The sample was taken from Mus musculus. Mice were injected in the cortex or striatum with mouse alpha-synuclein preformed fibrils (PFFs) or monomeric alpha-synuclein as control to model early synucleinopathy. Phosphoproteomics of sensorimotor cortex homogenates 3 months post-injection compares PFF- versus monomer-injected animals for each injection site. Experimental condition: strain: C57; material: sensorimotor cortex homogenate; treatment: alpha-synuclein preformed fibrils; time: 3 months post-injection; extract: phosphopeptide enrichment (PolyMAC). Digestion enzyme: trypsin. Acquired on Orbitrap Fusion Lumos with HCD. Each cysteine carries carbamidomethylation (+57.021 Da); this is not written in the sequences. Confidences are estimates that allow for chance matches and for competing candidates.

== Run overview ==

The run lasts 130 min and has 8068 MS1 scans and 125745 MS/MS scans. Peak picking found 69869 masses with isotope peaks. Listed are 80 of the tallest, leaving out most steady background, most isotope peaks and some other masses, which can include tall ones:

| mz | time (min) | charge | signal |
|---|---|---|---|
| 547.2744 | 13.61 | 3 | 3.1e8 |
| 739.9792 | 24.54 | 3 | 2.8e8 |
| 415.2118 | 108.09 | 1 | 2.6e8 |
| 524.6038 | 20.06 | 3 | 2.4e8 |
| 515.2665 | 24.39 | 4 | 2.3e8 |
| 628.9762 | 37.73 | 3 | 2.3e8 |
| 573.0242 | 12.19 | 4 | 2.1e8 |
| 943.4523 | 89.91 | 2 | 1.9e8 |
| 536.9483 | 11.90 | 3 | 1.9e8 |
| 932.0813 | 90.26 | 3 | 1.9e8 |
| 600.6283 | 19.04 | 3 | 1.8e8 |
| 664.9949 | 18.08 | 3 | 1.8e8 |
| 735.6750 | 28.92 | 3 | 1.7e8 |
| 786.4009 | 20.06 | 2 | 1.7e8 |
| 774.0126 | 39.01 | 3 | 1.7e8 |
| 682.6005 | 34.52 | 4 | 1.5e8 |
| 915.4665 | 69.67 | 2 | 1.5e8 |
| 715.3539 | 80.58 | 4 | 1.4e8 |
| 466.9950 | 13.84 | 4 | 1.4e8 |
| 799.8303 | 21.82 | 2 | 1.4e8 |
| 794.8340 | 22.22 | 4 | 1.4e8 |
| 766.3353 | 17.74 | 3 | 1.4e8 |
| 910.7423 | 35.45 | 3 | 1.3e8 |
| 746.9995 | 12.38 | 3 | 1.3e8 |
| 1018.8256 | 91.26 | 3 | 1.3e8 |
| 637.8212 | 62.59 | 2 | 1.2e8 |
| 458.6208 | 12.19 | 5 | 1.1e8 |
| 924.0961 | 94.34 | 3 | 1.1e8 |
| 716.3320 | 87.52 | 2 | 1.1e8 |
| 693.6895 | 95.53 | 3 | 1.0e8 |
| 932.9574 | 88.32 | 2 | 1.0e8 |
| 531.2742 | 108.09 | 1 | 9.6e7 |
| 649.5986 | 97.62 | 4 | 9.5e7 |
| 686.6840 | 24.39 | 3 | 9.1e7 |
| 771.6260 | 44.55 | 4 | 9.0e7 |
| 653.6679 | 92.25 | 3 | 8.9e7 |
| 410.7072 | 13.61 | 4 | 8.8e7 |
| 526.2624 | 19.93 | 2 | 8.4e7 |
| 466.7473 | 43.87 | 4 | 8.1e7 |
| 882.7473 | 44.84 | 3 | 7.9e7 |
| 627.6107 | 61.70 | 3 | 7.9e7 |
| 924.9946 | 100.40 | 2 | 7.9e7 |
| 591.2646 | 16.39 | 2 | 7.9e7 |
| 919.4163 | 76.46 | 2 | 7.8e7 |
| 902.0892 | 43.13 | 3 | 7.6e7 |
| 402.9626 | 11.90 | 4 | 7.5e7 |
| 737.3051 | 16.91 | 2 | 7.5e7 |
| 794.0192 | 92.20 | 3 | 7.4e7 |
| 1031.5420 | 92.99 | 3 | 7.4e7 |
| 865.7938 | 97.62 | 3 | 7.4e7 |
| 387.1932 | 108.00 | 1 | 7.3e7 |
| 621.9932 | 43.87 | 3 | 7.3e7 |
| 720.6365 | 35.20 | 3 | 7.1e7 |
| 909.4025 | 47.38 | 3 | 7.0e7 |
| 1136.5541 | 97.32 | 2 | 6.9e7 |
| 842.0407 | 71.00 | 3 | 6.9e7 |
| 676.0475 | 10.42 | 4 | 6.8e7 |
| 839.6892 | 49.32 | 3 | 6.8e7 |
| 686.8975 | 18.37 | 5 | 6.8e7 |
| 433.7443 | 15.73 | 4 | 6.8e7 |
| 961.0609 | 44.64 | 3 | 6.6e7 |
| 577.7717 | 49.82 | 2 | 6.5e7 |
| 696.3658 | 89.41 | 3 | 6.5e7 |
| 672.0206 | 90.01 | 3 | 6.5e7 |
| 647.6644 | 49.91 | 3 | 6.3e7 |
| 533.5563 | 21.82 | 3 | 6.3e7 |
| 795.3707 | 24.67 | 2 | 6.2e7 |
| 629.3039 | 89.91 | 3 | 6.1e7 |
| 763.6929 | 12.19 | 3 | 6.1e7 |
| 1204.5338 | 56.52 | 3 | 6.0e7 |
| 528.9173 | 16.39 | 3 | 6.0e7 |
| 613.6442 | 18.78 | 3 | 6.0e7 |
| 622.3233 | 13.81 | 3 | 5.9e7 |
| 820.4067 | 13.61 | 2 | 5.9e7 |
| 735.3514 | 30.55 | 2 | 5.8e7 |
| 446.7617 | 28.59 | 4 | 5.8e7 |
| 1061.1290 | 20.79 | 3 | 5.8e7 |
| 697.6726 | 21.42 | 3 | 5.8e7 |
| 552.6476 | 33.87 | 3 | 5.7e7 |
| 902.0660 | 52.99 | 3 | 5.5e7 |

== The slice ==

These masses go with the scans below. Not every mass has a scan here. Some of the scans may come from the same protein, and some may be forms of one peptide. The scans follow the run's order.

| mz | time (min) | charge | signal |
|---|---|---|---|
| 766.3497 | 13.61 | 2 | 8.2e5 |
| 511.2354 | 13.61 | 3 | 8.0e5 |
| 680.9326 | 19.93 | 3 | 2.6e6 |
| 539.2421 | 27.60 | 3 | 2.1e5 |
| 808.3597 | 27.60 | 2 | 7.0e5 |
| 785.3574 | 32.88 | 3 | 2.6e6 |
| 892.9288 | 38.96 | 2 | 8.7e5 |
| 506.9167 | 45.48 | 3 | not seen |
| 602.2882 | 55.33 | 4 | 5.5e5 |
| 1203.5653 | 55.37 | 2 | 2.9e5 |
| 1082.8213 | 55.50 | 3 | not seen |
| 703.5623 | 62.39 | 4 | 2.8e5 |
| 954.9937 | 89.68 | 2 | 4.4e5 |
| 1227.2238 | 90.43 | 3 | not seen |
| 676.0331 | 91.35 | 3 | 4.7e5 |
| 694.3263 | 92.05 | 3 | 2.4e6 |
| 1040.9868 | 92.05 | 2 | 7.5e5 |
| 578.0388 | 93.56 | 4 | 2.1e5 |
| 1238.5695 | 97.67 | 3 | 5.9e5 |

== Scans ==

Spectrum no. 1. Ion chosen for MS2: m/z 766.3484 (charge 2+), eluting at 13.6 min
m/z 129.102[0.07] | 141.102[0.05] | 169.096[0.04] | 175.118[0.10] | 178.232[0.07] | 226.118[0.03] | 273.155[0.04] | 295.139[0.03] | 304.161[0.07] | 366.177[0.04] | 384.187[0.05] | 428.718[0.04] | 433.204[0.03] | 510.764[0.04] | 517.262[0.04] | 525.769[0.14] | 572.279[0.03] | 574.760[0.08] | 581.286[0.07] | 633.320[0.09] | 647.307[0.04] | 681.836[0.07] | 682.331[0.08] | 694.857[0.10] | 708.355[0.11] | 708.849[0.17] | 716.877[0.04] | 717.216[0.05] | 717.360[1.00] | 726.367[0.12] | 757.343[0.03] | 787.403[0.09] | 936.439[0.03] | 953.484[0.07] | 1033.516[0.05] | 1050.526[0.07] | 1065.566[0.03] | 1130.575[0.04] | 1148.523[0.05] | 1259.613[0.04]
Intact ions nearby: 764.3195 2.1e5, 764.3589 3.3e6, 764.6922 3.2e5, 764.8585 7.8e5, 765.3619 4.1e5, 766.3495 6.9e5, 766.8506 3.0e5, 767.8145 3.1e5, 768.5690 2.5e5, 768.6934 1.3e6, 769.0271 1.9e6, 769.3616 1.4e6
Assignments: 175.118 is y1 +R, 304.161 is y2 +E, 433.204 is y3 +E, 787.403 is y6 +PTR, 1148.523 is y9 +PPS[+79.9663], 574.760 is y9(2+), 169.096 is b2 +AP, 384.187 is b4 +SQ, 572.279 is y4-NH3, 428.718 is y7-H3PO4(2+), 953.484 is y8-H3PO4, 1050.526 is y9-H3PO4, 525.769 is y9-H3PO4(2+), 633.320 is y11-H3PO4(2+), 681.836 is y12-H3PO4(2+), 366.177 is b4-H2O, 647.307 is b7-H3PO4, 1130.575 is b11-H3PO4, 1259.613 is b12-H3PO4, 141.102 is a2, 717.360 is parent-H3PO4(2+), 757.343 is parent-H2O(2+), 226.118 is internal QP, 682.331 is y12-H3PO4(2+) isotope
First choice: APSQPPS[+79.9663]PTREER [confident]

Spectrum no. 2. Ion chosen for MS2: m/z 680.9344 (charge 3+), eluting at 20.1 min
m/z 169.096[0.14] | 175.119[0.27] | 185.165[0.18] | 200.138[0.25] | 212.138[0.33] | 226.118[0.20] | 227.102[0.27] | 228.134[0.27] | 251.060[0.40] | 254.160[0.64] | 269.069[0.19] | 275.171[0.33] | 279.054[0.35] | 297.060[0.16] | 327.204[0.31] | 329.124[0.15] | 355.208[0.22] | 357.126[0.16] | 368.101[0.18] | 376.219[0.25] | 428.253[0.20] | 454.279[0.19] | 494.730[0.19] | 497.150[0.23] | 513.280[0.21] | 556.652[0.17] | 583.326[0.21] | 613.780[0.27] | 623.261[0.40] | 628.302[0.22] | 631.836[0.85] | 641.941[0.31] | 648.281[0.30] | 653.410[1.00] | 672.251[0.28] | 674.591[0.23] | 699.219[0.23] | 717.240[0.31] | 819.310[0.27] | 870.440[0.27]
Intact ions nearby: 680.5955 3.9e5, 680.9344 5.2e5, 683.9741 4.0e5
Assignments: none made
First choice: unassigned

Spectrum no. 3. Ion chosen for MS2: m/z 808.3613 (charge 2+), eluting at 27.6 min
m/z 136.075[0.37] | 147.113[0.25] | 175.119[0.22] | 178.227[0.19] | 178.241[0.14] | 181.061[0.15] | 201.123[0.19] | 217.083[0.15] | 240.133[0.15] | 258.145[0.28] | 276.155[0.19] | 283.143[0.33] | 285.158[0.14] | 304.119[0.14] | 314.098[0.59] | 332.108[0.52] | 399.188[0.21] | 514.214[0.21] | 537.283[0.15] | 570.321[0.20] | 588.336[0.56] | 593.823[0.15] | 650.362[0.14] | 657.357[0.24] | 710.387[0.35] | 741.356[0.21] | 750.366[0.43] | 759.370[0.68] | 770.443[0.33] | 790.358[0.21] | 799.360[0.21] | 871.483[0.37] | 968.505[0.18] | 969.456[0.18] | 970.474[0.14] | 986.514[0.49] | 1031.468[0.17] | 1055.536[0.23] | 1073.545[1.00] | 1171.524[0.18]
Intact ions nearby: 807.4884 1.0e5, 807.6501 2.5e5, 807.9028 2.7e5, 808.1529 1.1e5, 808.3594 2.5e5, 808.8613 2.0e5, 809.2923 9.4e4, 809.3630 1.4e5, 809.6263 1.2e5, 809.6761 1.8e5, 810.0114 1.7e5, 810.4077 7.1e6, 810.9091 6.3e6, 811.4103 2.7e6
Assignments: 147.113 is y1 +K, 276.155 is y2 +E, 588.336 is y5 +PSK, 969.456 is y8 +TLS[+79.9663], 1171.524 is y10 +SD, 217.083 is b2 +ES, 332.108 is b3 +D, 258.145 is y2-H2O, 570.321 is y5-H2O, 657.357 is y6-H3PO4, 770.443 is y7-H3PO4, 871.483 is y8-H3PO4, 986.514 is y9-H3PO4, 1073.545 is y10-H3PO4, 537.283 is y10-H3PO4(2+), 593.823 is y11-H3PO4(2+), 314.098 is b3-H2O, 514.214 is b5-H2O, 759.370 is parent-H3PO4(2+), 799.360 is parent-H2O(2+), 201.123 is internal LS
First choice: ESDLSDTLS[+79.9663]PSKEK [confident]

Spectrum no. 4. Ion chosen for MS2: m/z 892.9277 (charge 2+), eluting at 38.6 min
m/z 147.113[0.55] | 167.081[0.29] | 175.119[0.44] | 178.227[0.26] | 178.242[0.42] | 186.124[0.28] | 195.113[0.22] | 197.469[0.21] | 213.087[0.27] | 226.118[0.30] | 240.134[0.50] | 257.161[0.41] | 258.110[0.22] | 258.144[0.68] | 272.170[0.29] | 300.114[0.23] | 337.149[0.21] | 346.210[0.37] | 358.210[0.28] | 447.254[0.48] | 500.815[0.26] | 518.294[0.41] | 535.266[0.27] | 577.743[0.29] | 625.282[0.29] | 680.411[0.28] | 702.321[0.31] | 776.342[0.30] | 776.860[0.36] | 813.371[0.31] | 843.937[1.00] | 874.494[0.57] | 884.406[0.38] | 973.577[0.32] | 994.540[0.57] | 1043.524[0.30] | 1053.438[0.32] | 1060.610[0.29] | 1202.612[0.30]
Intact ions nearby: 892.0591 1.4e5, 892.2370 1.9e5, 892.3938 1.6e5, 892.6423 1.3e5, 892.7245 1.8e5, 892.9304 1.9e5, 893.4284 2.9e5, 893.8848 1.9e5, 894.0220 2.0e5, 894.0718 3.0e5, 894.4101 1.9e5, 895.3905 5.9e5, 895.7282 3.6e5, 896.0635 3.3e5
Assignments: 147.113 is y1 +K, 346.210 is y3 +AQ, 447.254 is y4 +T, 518.294 is y5 +A, 874.494 is y9, 973.577 is y10 +V, 1060.610 is y11 +S, 186.124 is b2 +KG, 1053.438 is b10, 577.743 is b11(2+) +T, 257.161 is y2-H2O, 258.144 is y2-NH3, 813.371 is b8-H3PO4, 625.282 is b12-H2O(2+), 843.937 is parent-H3PO4(2+), 884.406 is parent-NH3(2+), 258.110 is internal EQ
First choice: KGS[+79.9663]EQDSVAATLATAQK [probable]; KGSEQDS[+79.9663]VAATLATAQK [unlikely]

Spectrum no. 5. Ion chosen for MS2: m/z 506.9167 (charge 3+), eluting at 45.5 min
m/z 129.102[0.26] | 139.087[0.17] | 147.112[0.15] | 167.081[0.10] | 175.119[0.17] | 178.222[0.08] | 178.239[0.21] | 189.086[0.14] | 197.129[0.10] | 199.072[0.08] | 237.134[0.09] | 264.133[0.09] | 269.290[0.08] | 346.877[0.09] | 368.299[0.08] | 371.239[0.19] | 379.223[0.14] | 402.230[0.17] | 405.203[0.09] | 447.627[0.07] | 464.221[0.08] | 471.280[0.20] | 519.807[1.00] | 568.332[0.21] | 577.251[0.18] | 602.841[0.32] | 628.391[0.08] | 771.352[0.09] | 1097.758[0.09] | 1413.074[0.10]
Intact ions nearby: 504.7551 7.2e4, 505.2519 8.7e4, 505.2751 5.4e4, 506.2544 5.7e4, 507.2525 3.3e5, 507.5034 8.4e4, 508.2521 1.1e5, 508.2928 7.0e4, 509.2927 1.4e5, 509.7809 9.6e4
Assignments: 175.119 is y1 +R, 628.391 is y5, 371.239 is y6(2+) +L, 471.280 is y8(2+) +AE, 519.807 is y9(2+) +P, 568.332 is y10(2+) +P, 379.223 is y10(3+), 602.841 is y11-H3PO4(2+), 199.072 is b2-H2O, 189.086 is a2
First choice: SES[+79.9663]PPAELPSLRR [probable]; S[+79.9663]ESPPAELPSLRR [unlikely]

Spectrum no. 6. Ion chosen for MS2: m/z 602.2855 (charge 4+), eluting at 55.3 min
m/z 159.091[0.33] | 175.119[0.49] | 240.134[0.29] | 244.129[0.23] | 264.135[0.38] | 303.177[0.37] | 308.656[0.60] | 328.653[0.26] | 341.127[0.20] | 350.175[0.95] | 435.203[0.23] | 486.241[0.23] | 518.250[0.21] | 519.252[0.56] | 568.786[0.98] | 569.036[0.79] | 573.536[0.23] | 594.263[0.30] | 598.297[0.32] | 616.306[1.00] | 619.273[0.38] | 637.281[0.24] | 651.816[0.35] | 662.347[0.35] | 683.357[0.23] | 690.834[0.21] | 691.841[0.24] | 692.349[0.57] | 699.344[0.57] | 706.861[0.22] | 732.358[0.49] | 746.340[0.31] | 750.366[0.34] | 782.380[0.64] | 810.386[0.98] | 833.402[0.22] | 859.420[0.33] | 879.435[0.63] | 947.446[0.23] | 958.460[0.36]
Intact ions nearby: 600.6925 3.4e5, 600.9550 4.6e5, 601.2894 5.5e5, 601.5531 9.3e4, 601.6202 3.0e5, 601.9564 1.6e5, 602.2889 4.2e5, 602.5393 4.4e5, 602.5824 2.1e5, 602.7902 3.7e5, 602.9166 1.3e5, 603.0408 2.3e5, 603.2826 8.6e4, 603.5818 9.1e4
Assignments: 175.119 is y1 +R, 303.177 is y2 +Q, 519.252 is y4 +SE, 616.306 is y5 +P, 308.656 is y5(2+), 637.281 is b5, 750.366 is b6 +I, 598.297 is y5-H2O, 699.344 is y6-H3PO4, 350.175 is y6-H3PO4(2+), 619.273 is b5-H2O, 732.358 is b6-H2O, 568.786 is b9-H2O(2+), 244.129 is internal DK
First choice: ETDKYIKEFGSLPTT[+79.9663]PSEQR [probable]

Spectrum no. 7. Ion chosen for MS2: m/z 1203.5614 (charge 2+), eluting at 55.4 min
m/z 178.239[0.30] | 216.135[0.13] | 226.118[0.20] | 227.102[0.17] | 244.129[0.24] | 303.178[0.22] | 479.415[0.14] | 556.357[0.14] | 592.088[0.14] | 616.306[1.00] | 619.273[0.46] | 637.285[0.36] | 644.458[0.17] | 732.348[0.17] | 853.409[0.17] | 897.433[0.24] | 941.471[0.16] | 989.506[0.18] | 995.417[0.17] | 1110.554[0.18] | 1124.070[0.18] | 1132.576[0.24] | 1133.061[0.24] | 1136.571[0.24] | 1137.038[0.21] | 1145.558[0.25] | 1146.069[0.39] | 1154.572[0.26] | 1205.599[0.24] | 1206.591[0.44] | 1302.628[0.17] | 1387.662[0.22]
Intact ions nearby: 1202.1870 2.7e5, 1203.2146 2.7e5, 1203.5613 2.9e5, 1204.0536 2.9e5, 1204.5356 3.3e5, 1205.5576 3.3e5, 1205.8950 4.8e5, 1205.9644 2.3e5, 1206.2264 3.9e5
The same neutral mass as scan 6, in a different charge state and at about the same time. Recurring here: that scan's b5, y2 and y5.
Assignments: 303.178 is y2 +QR, 616.306 is y5 +PSE, 995.417 is y8 +PTT[+79.9663], 637.285 is b5, 1154.572 is b9, 897.433 is y8-H3PO4, 619.273 is b5-H2O, 732.348 is b6-H2O, 989.506 is b8-H2O, 1136.571 is b9-H2O, 216.135 is internal DK-CO, 244.129 is internal DK
First choice: ETDKYIKEFGSLPTT[+79.9663]PSEQR [probable]; ETDKYIKEFGSLPT[+79.9663]TPSEQR [unlikely]

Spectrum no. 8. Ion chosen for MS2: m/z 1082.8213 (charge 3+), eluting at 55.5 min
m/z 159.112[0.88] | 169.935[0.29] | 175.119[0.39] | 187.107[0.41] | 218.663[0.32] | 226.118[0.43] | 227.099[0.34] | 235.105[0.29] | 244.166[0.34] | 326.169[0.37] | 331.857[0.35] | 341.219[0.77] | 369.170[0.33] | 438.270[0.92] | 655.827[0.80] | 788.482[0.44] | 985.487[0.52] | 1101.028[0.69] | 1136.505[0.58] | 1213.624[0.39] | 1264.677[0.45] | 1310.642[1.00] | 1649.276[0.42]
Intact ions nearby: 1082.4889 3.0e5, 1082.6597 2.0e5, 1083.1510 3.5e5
Assignments: 244.166 is y2 +PK, 341.219 is y3 +P, 438.270 is y4 +P, 1213.624 is y13, 1310.642 is y14 +P, 655.827 is y14(2+), 187.107 is b2 +SV, 159.112 is a2, 235.105 is internal FS
First choice: SVFSNGYSS[+79.9663]PGMRPDVSSPPSSSSTATGPPPK picked at isotope +1 [unlikely]; SVFSNGYSSPGMRPDVSS[+79.9663]PPSSSSTATGPPPK picked at isotope +1 [unlikely]; SVFSNGYS[+79.9663]SPGMRPDVSSPPSSSSTATGPPPK picked at isotope +1 [unlikely]

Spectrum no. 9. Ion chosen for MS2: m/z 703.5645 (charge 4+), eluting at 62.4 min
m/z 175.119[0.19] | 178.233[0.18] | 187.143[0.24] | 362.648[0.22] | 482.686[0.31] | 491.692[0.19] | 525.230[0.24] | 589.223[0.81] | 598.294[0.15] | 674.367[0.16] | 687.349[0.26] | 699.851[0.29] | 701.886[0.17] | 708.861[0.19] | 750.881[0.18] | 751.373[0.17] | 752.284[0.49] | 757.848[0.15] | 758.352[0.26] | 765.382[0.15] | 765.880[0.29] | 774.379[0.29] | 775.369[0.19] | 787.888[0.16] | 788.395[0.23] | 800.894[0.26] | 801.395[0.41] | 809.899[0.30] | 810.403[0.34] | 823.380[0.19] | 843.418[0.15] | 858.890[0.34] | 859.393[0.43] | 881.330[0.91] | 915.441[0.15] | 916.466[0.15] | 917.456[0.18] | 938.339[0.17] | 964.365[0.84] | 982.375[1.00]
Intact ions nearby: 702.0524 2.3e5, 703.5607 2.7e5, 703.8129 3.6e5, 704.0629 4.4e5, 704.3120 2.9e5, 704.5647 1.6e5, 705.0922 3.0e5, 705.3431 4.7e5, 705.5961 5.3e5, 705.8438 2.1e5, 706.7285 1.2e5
Assignments: 598.294 is y10(2+), 757.848 is y13(2+) +STM, 823.380 is y14(2+) +M, 858.890 is y15(2+) +A, 915.441 is y16(2+) +I, 589.223 is b5, 752.284 is b6 +Y, 881.330 is b7 +E, 982.375 is b8 +T, 491.692 is b8(2+), 708.861 is y13-H3PO4(2+), 774.379 is y14-H3PO4(2+), 809.899 is y15-H3PO4(2+), 964.365 is b8-H2O, 482.686 is b8-H2O(2+), 758.352 is y13(2+) isotope, 810.403 is y15-H3PO4(2+) isotope, 859.393 is y15(2+) isotope
First choice: SRDDDYETIAMSTMHTDVSKTS[+79.9663]LK [possible]; SRDDDYETIAMSTMHTDVS[+79.9663]KTSLK [unlikely]; SRDDDYETIAMSTMHTDVSKT[+79.9663]SLK [unlikely]; SRDDDYETIAMSTMHT[+79.9663]DVSKTSLK [unlikely]

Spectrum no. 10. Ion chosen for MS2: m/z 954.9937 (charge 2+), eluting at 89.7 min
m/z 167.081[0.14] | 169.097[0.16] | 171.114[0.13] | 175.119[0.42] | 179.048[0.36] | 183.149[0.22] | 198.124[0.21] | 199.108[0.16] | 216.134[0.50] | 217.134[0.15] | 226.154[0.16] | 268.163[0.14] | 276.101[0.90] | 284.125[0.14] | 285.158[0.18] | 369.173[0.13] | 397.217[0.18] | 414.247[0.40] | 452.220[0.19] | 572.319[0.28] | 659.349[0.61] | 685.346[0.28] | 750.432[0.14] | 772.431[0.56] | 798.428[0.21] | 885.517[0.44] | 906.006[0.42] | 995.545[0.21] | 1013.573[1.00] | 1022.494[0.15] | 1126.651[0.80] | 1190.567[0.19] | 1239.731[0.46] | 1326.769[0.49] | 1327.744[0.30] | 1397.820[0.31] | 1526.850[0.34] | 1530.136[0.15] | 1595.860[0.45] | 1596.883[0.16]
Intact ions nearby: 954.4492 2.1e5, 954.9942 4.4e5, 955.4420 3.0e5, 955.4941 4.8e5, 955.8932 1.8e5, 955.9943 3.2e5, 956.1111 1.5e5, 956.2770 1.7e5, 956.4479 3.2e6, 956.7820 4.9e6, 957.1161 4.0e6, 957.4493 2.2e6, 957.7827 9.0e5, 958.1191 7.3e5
Assignments: 175.119 is y1 +R, 414.247 is y4 +PAA, 572.319 is y6 +GT, 659.349 is y7 +S, 772.431 is y8 +L, 885.517 is y9 +L, 1013.573 is y10 +Q, 1126.651 is y11 +L, 1239.731 is y12 +L, 1326.769 is y13 +S, 1397.820 is y14 +A, 1526.850 is y15 +E, 216.134 is b2 +SK, 397.217 is y4-NH3, 995.545 is y10-H2O, 1595.860 is y16-H3PO4, 198.124 is b2-H2O, 199.108 is b2-NH3, 285.158 is b3-H3PO4, 685.346 is b7-H3PO4, 798.428 is b8-H3PO4, 906.006 is parent-H3PO4(2+), 169.097 is internal PA
First choice: SKS[+79.9663]EASLLQLLSGTPAAR [confident]

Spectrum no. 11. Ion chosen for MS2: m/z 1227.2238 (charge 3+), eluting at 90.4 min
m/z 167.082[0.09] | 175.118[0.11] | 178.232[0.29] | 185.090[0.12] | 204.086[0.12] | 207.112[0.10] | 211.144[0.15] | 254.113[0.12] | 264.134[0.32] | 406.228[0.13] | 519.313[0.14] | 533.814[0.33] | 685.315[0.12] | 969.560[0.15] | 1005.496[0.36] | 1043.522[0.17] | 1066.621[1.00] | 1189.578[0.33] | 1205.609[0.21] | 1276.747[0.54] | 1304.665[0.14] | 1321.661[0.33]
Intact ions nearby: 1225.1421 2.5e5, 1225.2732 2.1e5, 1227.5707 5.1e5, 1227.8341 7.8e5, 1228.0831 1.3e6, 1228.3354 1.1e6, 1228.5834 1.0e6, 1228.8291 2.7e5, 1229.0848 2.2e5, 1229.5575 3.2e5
Assignments: 175.118 is y1 +R, 969.560 is y9, 1066.621 is y10 +P, 533.814 is y10(2+), 1276.747 is y12 +PL, 185.090 is b2 +SP, 167.082 is b2-H2O, 254.113 is b3-H3PO4, 211.144 is internal PI
First choice: SPS[+79.9663]FPIHEEDEEKLSEDS[+79.9663]DAPLPPSGVELVLR picked at isotope +1 [unlikely]; SPS[+79.9663]FPIHEEDEEKLS[+79.9663]EDSDAPLPPSGVELVLR picked at isotope +1 [unlikely]; S[+79.9663]PSFPIHEEDEEKLSEDS[+79.9663]DAPLPPSGVELVLR picked at isotope +1 [unlikely]; S[+79.9663]PSFPIHEEDEEKLS[+79.9663]EDSDAPLPPSGVELVLR picked at isotope +1 [unlikely]

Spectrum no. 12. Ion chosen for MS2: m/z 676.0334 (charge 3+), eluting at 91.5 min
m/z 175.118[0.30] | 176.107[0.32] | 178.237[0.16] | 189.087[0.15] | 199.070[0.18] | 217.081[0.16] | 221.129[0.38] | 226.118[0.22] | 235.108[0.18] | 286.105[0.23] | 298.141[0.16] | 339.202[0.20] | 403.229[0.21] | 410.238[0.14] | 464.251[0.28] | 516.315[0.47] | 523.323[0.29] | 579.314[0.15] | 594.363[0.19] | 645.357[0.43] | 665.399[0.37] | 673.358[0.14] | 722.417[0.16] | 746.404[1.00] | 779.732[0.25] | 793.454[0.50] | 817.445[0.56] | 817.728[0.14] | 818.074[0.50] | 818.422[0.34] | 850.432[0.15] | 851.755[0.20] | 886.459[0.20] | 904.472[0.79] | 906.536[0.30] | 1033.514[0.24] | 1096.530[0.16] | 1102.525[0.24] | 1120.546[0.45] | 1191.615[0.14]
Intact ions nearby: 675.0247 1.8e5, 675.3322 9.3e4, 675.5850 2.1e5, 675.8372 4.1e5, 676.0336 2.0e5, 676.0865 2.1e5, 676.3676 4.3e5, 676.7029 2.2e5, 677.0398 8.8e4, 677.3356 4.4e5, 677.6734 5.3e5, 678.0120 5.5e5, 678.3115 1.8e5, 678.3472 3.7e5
Assignments: 175.118 is y1 +R, 403.229 is y3 +VE, 516.315 is y4 +I, 645.357 is y5 +E, 746.404 is y6 +T, 817.445 is y7 +A, 904.472 is y8 +S, 1033.514 is y9 +E, 1120.546 is y10 +S, 226.118 is b3 +APG, 410.238 is b5 +AL, 523.323 is b6 +L, 594.363 is b7 +A, 665.399 is b8 +A, 793.454 is b10 +AG, 906.536 is b11 +L, 886.459 is y8-H2O, 1102.525 is y10-H2O, 189.087 is internal SE-CO, 199.070 is internal SE-H2O, 217.081 is internal SE, 339.202 is internal PGAL
First choice: APGALLAAAGLSESATEIVER [confident]

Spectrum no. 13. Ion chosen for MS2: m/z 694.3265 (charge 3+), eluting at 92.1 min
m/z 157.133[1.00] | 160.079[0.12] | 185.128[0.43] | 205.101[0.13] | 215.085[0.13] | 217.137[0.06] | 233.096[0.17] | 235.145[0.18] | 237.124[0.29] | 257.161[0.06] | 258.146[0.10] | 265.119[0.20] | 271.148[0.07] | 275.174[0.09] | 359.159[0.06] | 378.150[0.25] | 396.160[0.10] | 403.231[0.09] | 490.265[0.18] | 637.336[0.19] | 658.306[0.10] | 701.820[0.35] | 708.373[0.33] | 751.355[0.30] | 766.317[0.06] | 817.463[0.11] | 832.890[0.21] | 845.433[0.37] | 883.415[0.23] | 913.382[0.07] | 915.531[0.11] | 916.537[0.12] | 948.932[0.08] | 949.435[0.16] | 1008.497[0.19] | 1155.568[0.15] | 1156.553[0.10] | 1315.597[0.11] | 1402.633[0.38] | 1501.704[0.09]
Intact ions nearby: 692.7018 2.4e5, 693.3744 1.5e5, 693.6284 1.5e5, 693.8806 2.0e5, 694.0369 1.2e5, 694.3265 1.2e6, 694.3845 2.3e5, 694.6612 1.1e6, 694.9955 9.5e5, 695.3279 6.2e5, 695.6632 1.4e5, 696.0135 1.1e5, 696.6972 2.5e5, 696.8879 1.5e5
Assignments: 275.174 is y2 +QK, 403.231 is y4 +GA, 490.265 is y5 +S, 637.336 is y6 +F, 708.373 is y7 +A, 845.433 is y8 +H, 1008.497 is y9 +Y, 1155.568 is y10 +F, 1315.597 is y11 +C, 658.306 is y11(2+), 1402.633 is y12 +S, 701.820 is y12(2+), 1501.704 is y13 +V, 751.355 is y13(2+), 832.890 is y14(2+) +Y, 883.415 is y15(2+) +T, 948.932 is y16(2+) +M, 185.128 is b2 +AI, 257.161 is y2-H2O, 258.146 is y2-NH3, 237.124 is y5-NH3(2+), 157.133 is a2, 205.101 is internal MT-CO, 215.085 is internal MT-H2O, 233.096 is internal MT, 265.119 is internal TY, 378.150 is internal MTY-H2O, 396.160 is internal MTY, 949.435 is y16(2+) isotope
First choice: AIMTYVSCFYHAFSGAQK [confident]

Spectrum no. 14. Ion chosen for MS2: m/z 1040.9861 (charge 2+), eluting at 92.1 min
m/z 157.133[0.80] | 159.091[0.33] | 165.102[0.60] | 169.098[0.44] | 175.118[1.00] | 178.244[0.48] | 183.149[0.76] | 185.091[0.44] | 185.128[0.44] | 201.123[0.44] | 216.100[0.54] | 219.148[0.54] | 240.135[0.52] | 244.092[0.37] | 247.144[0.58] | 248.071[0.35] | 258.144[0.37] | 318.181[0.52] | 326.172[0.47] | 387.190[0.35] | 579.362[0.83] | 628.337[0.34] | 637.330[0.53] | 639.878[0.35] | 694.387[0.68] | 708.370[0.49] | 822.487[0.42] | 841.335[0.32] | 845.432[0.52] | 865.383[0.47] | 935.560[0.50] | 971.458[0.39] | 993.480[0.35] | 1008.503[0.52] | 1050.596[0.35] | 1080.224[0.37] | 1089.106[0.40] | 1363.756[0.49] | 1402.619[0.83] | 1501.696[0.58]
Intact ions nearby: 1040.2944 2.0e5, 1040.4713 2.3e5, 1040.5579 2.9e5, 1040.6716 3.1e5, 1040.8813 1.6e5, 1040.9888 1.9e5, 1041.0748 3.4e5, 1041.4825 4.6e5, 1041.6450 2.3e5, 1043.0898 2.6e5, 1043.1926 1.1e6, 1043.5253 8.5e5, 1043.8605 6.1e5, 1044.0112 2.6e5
The same neutral mass as scan 13, at another charge and at about the same time. The peaks in common include that scan's b2, y6, y7, y8, y9, y12 and y13.
Assignments: 637.330 is y6, 708.370 is y7 +A, 845.432 is y8 +H, 1008.503 is y9 +Y, 1402.619 is y12 +SCF, 1501.696 is y13 +V, 185.128 is b2 +AI, 258.144 is y2-NH3, 157.133 is a2, 216.100 is internal SGA
First choice: AIMTYVSCFYHAFSGAQK [probable]

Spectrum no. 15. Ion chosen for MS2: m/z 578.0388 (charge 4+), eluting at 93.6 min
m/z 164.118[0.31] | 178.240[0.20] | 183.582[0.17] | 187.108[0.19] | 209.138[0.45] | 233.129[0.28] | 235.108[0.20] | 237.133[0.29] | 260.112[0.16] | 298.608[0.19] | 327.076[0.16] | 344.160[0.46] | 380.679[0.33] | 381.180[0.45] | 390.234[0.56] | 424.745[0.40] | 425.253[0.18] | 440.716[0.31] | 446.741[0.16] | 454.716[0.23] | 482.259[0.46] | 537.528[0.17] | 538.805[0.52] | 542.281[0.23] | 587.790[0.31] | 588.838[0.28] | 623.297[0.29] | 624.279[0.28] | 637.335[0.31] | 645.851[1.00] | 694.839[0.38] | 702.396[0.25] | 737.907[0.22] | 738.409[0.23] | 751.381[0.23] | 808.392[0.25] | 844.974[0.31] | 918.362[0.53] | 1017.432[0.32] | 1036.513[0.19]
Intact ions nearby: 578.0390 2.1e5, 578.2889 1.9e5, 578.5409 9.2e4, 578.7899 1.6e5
Assignments: 390.234 is y6(2+), 587.790 is y9(2+) +LDS[+79.9663], 637.335 is y10(2+) +V, 694.839 is y11(2+) +D, 751.381 is y12(2+) +I, 624.279 is b5, 808.392 is b7 +LA, 1036.513 is b9 +ID, 424.745 is y7-H3PO4(2+), 482.259 is y8-H3PO4(2+), 538.805 is y9-H3PO4(2+), 645.851 is y11-H3PO4(2+), 702.396 is y12-H3PO4(2+), 737.907 is y13-H3PO4(2+), 844.974 is y15-H3PO4(2+), 235.108 is a2, 738.409 is y13-H3PO4(2+) isotope
First choice: FDPYTLAIDVLDS[+79.9663]PHTIRR [confident]

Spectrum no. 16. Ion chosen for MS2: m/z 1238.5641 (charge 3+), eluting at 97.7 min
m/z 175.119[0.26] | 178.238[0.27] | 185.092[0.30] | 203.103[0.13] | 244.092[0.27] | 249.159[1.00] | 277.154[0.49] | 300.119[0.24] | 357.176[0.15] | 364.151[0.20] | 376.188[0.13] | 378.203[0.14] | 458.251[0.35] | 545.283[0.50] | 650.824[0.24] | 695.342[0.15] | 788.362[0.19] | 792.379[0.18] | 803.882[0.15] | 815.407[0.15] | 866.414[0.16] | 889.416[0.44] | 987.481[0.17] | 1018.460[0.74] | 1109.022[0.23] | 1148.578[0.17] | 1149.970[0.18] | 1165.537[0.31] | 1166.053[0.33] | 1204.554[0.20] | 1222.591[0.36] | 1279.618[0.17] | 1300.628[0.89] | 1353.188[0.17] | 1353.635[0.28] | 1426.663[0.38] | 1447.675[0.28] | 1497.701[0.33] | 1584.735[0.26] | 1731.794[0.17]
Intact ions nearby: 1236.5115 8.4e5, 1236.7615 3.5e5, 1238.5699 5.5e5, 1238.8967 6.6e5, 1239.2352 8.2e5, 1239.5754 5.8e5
Assignments: 175.119 is y1 +R, 458.251 is y3 +PW, 545.283 is y4 +S, 788.362 is y6 +NE, 889.416 is y7 +T, 1018.460 is y8 +E, 1300.628 is y11 +PGK, 650.824 is y11(2+), 277.154 is b2 +LY, 378.203 is b3 +T, 1426.663 is y13-H3PO4, 1497.701 is y14-H3PO4, 1584.735 is y15-H3PO4, 1731.794 is y16-H3PO4, 866.414 is y16-H3PO4(2+), 1109.022 is y20-H3PO4(2+), 1279.618 is y23-H3PO4(2+), 249.159 is a2, 185.092 is internal SP, 203.103 is internal TT, 244.092 is internal DQ, 357.176 is internal LQD, 364.151 is internal TFD, 376.188 is internal FDI
First choice: LYTTDQSTFDILQDLEFSAGS[+79.9663]PGKETNESPWR picked at isotope +1 [confident]

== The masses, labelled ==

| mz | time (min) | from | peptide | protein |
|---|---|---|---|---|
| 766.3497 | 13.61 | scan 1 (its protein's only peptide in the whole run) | APSQPPS[+79.9663]PTREER | Gemin5 (rests on one peptide) |
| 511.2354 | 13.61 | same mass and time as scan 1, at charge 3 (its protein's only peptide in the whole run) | APSQPPS[+79.9663]PTREER | Gemin5 (rests on one peptide) |
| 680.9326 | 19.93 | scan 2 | unknown | - |
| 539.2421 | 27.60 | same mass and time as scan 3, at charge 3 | ESDLSDTLS[+79.9663]PSKEK | Slmap |
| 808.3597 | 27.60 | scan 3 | ESDLSDTLS[+79.9663]PSKEK | Slmap |
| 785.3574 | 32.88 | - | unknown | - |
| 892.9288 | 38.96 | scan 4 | KGS[+79.9663]EQDSVAATLATAQK (site uncertain) | Cc2d1b |
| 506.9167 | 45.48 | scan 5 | SES[+79.9663]PPAELPSLRR (site uncertain) | Trip12 |
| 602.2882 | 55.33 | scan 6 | ETDKYIKEFGSLPTT[+79.9663]PSEQR | Stx7 |
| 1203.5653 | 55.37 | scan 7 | ETDKYIKEFGSLPTT[+79.9663]PSEQR (site uncertain) | Stx7 |
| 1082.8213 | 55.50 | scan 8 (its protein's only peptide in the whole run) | SVFSNGYSS[+79.9663]PGMRPDVSSPPSSSSTATGPPPK picked at isotope +1 (only a guess) | Nr3c1, if the peptide is right (rests on one peptide) |
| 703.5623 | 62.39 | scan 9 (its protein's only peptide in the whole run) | SRDDDYETIAMSTMHTDVSKTS[+79.9663]LK (site uncertain) | Npy1r (rests on one peptide) |
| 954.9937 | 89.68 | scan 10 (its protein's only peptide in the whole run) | SKS[+79.9663]EASLLQLLSGTPAAR | Plekhg5 (rests on one peptide) |
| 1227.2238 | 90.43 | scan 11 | SPS[+79.9663]FPIHEEDEEKLSEDS[+79.9663]DAPLPPSGVELVLR picked at isotope +1 (only a guess) | Mgrn1, if the peptide is right |
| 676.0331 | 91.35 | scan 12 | APGALLAAAGLSESATEIVER | Vps51 |
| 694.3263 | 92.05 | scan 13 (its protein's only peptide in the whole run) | AIMTYVSCFYHAFSGAQK | Actn4 (rests on one peptide) |
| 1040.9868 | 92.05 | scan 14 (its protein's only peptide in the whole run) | AIMTYVSCFYHAFSGAQK | Actn4 (rests on one peptide) |
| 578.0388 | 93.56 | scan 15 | FDPYTLAIDVLDS[+79.9663]PHTIRR | Th |
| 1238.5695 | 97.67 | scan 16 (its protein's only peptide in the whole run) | LYTTDQSTFDILQDLEFSAGS[+79.9663]PGKETNESPWR picked at isotope +1 | Nr3c1 (rests on one peptide) |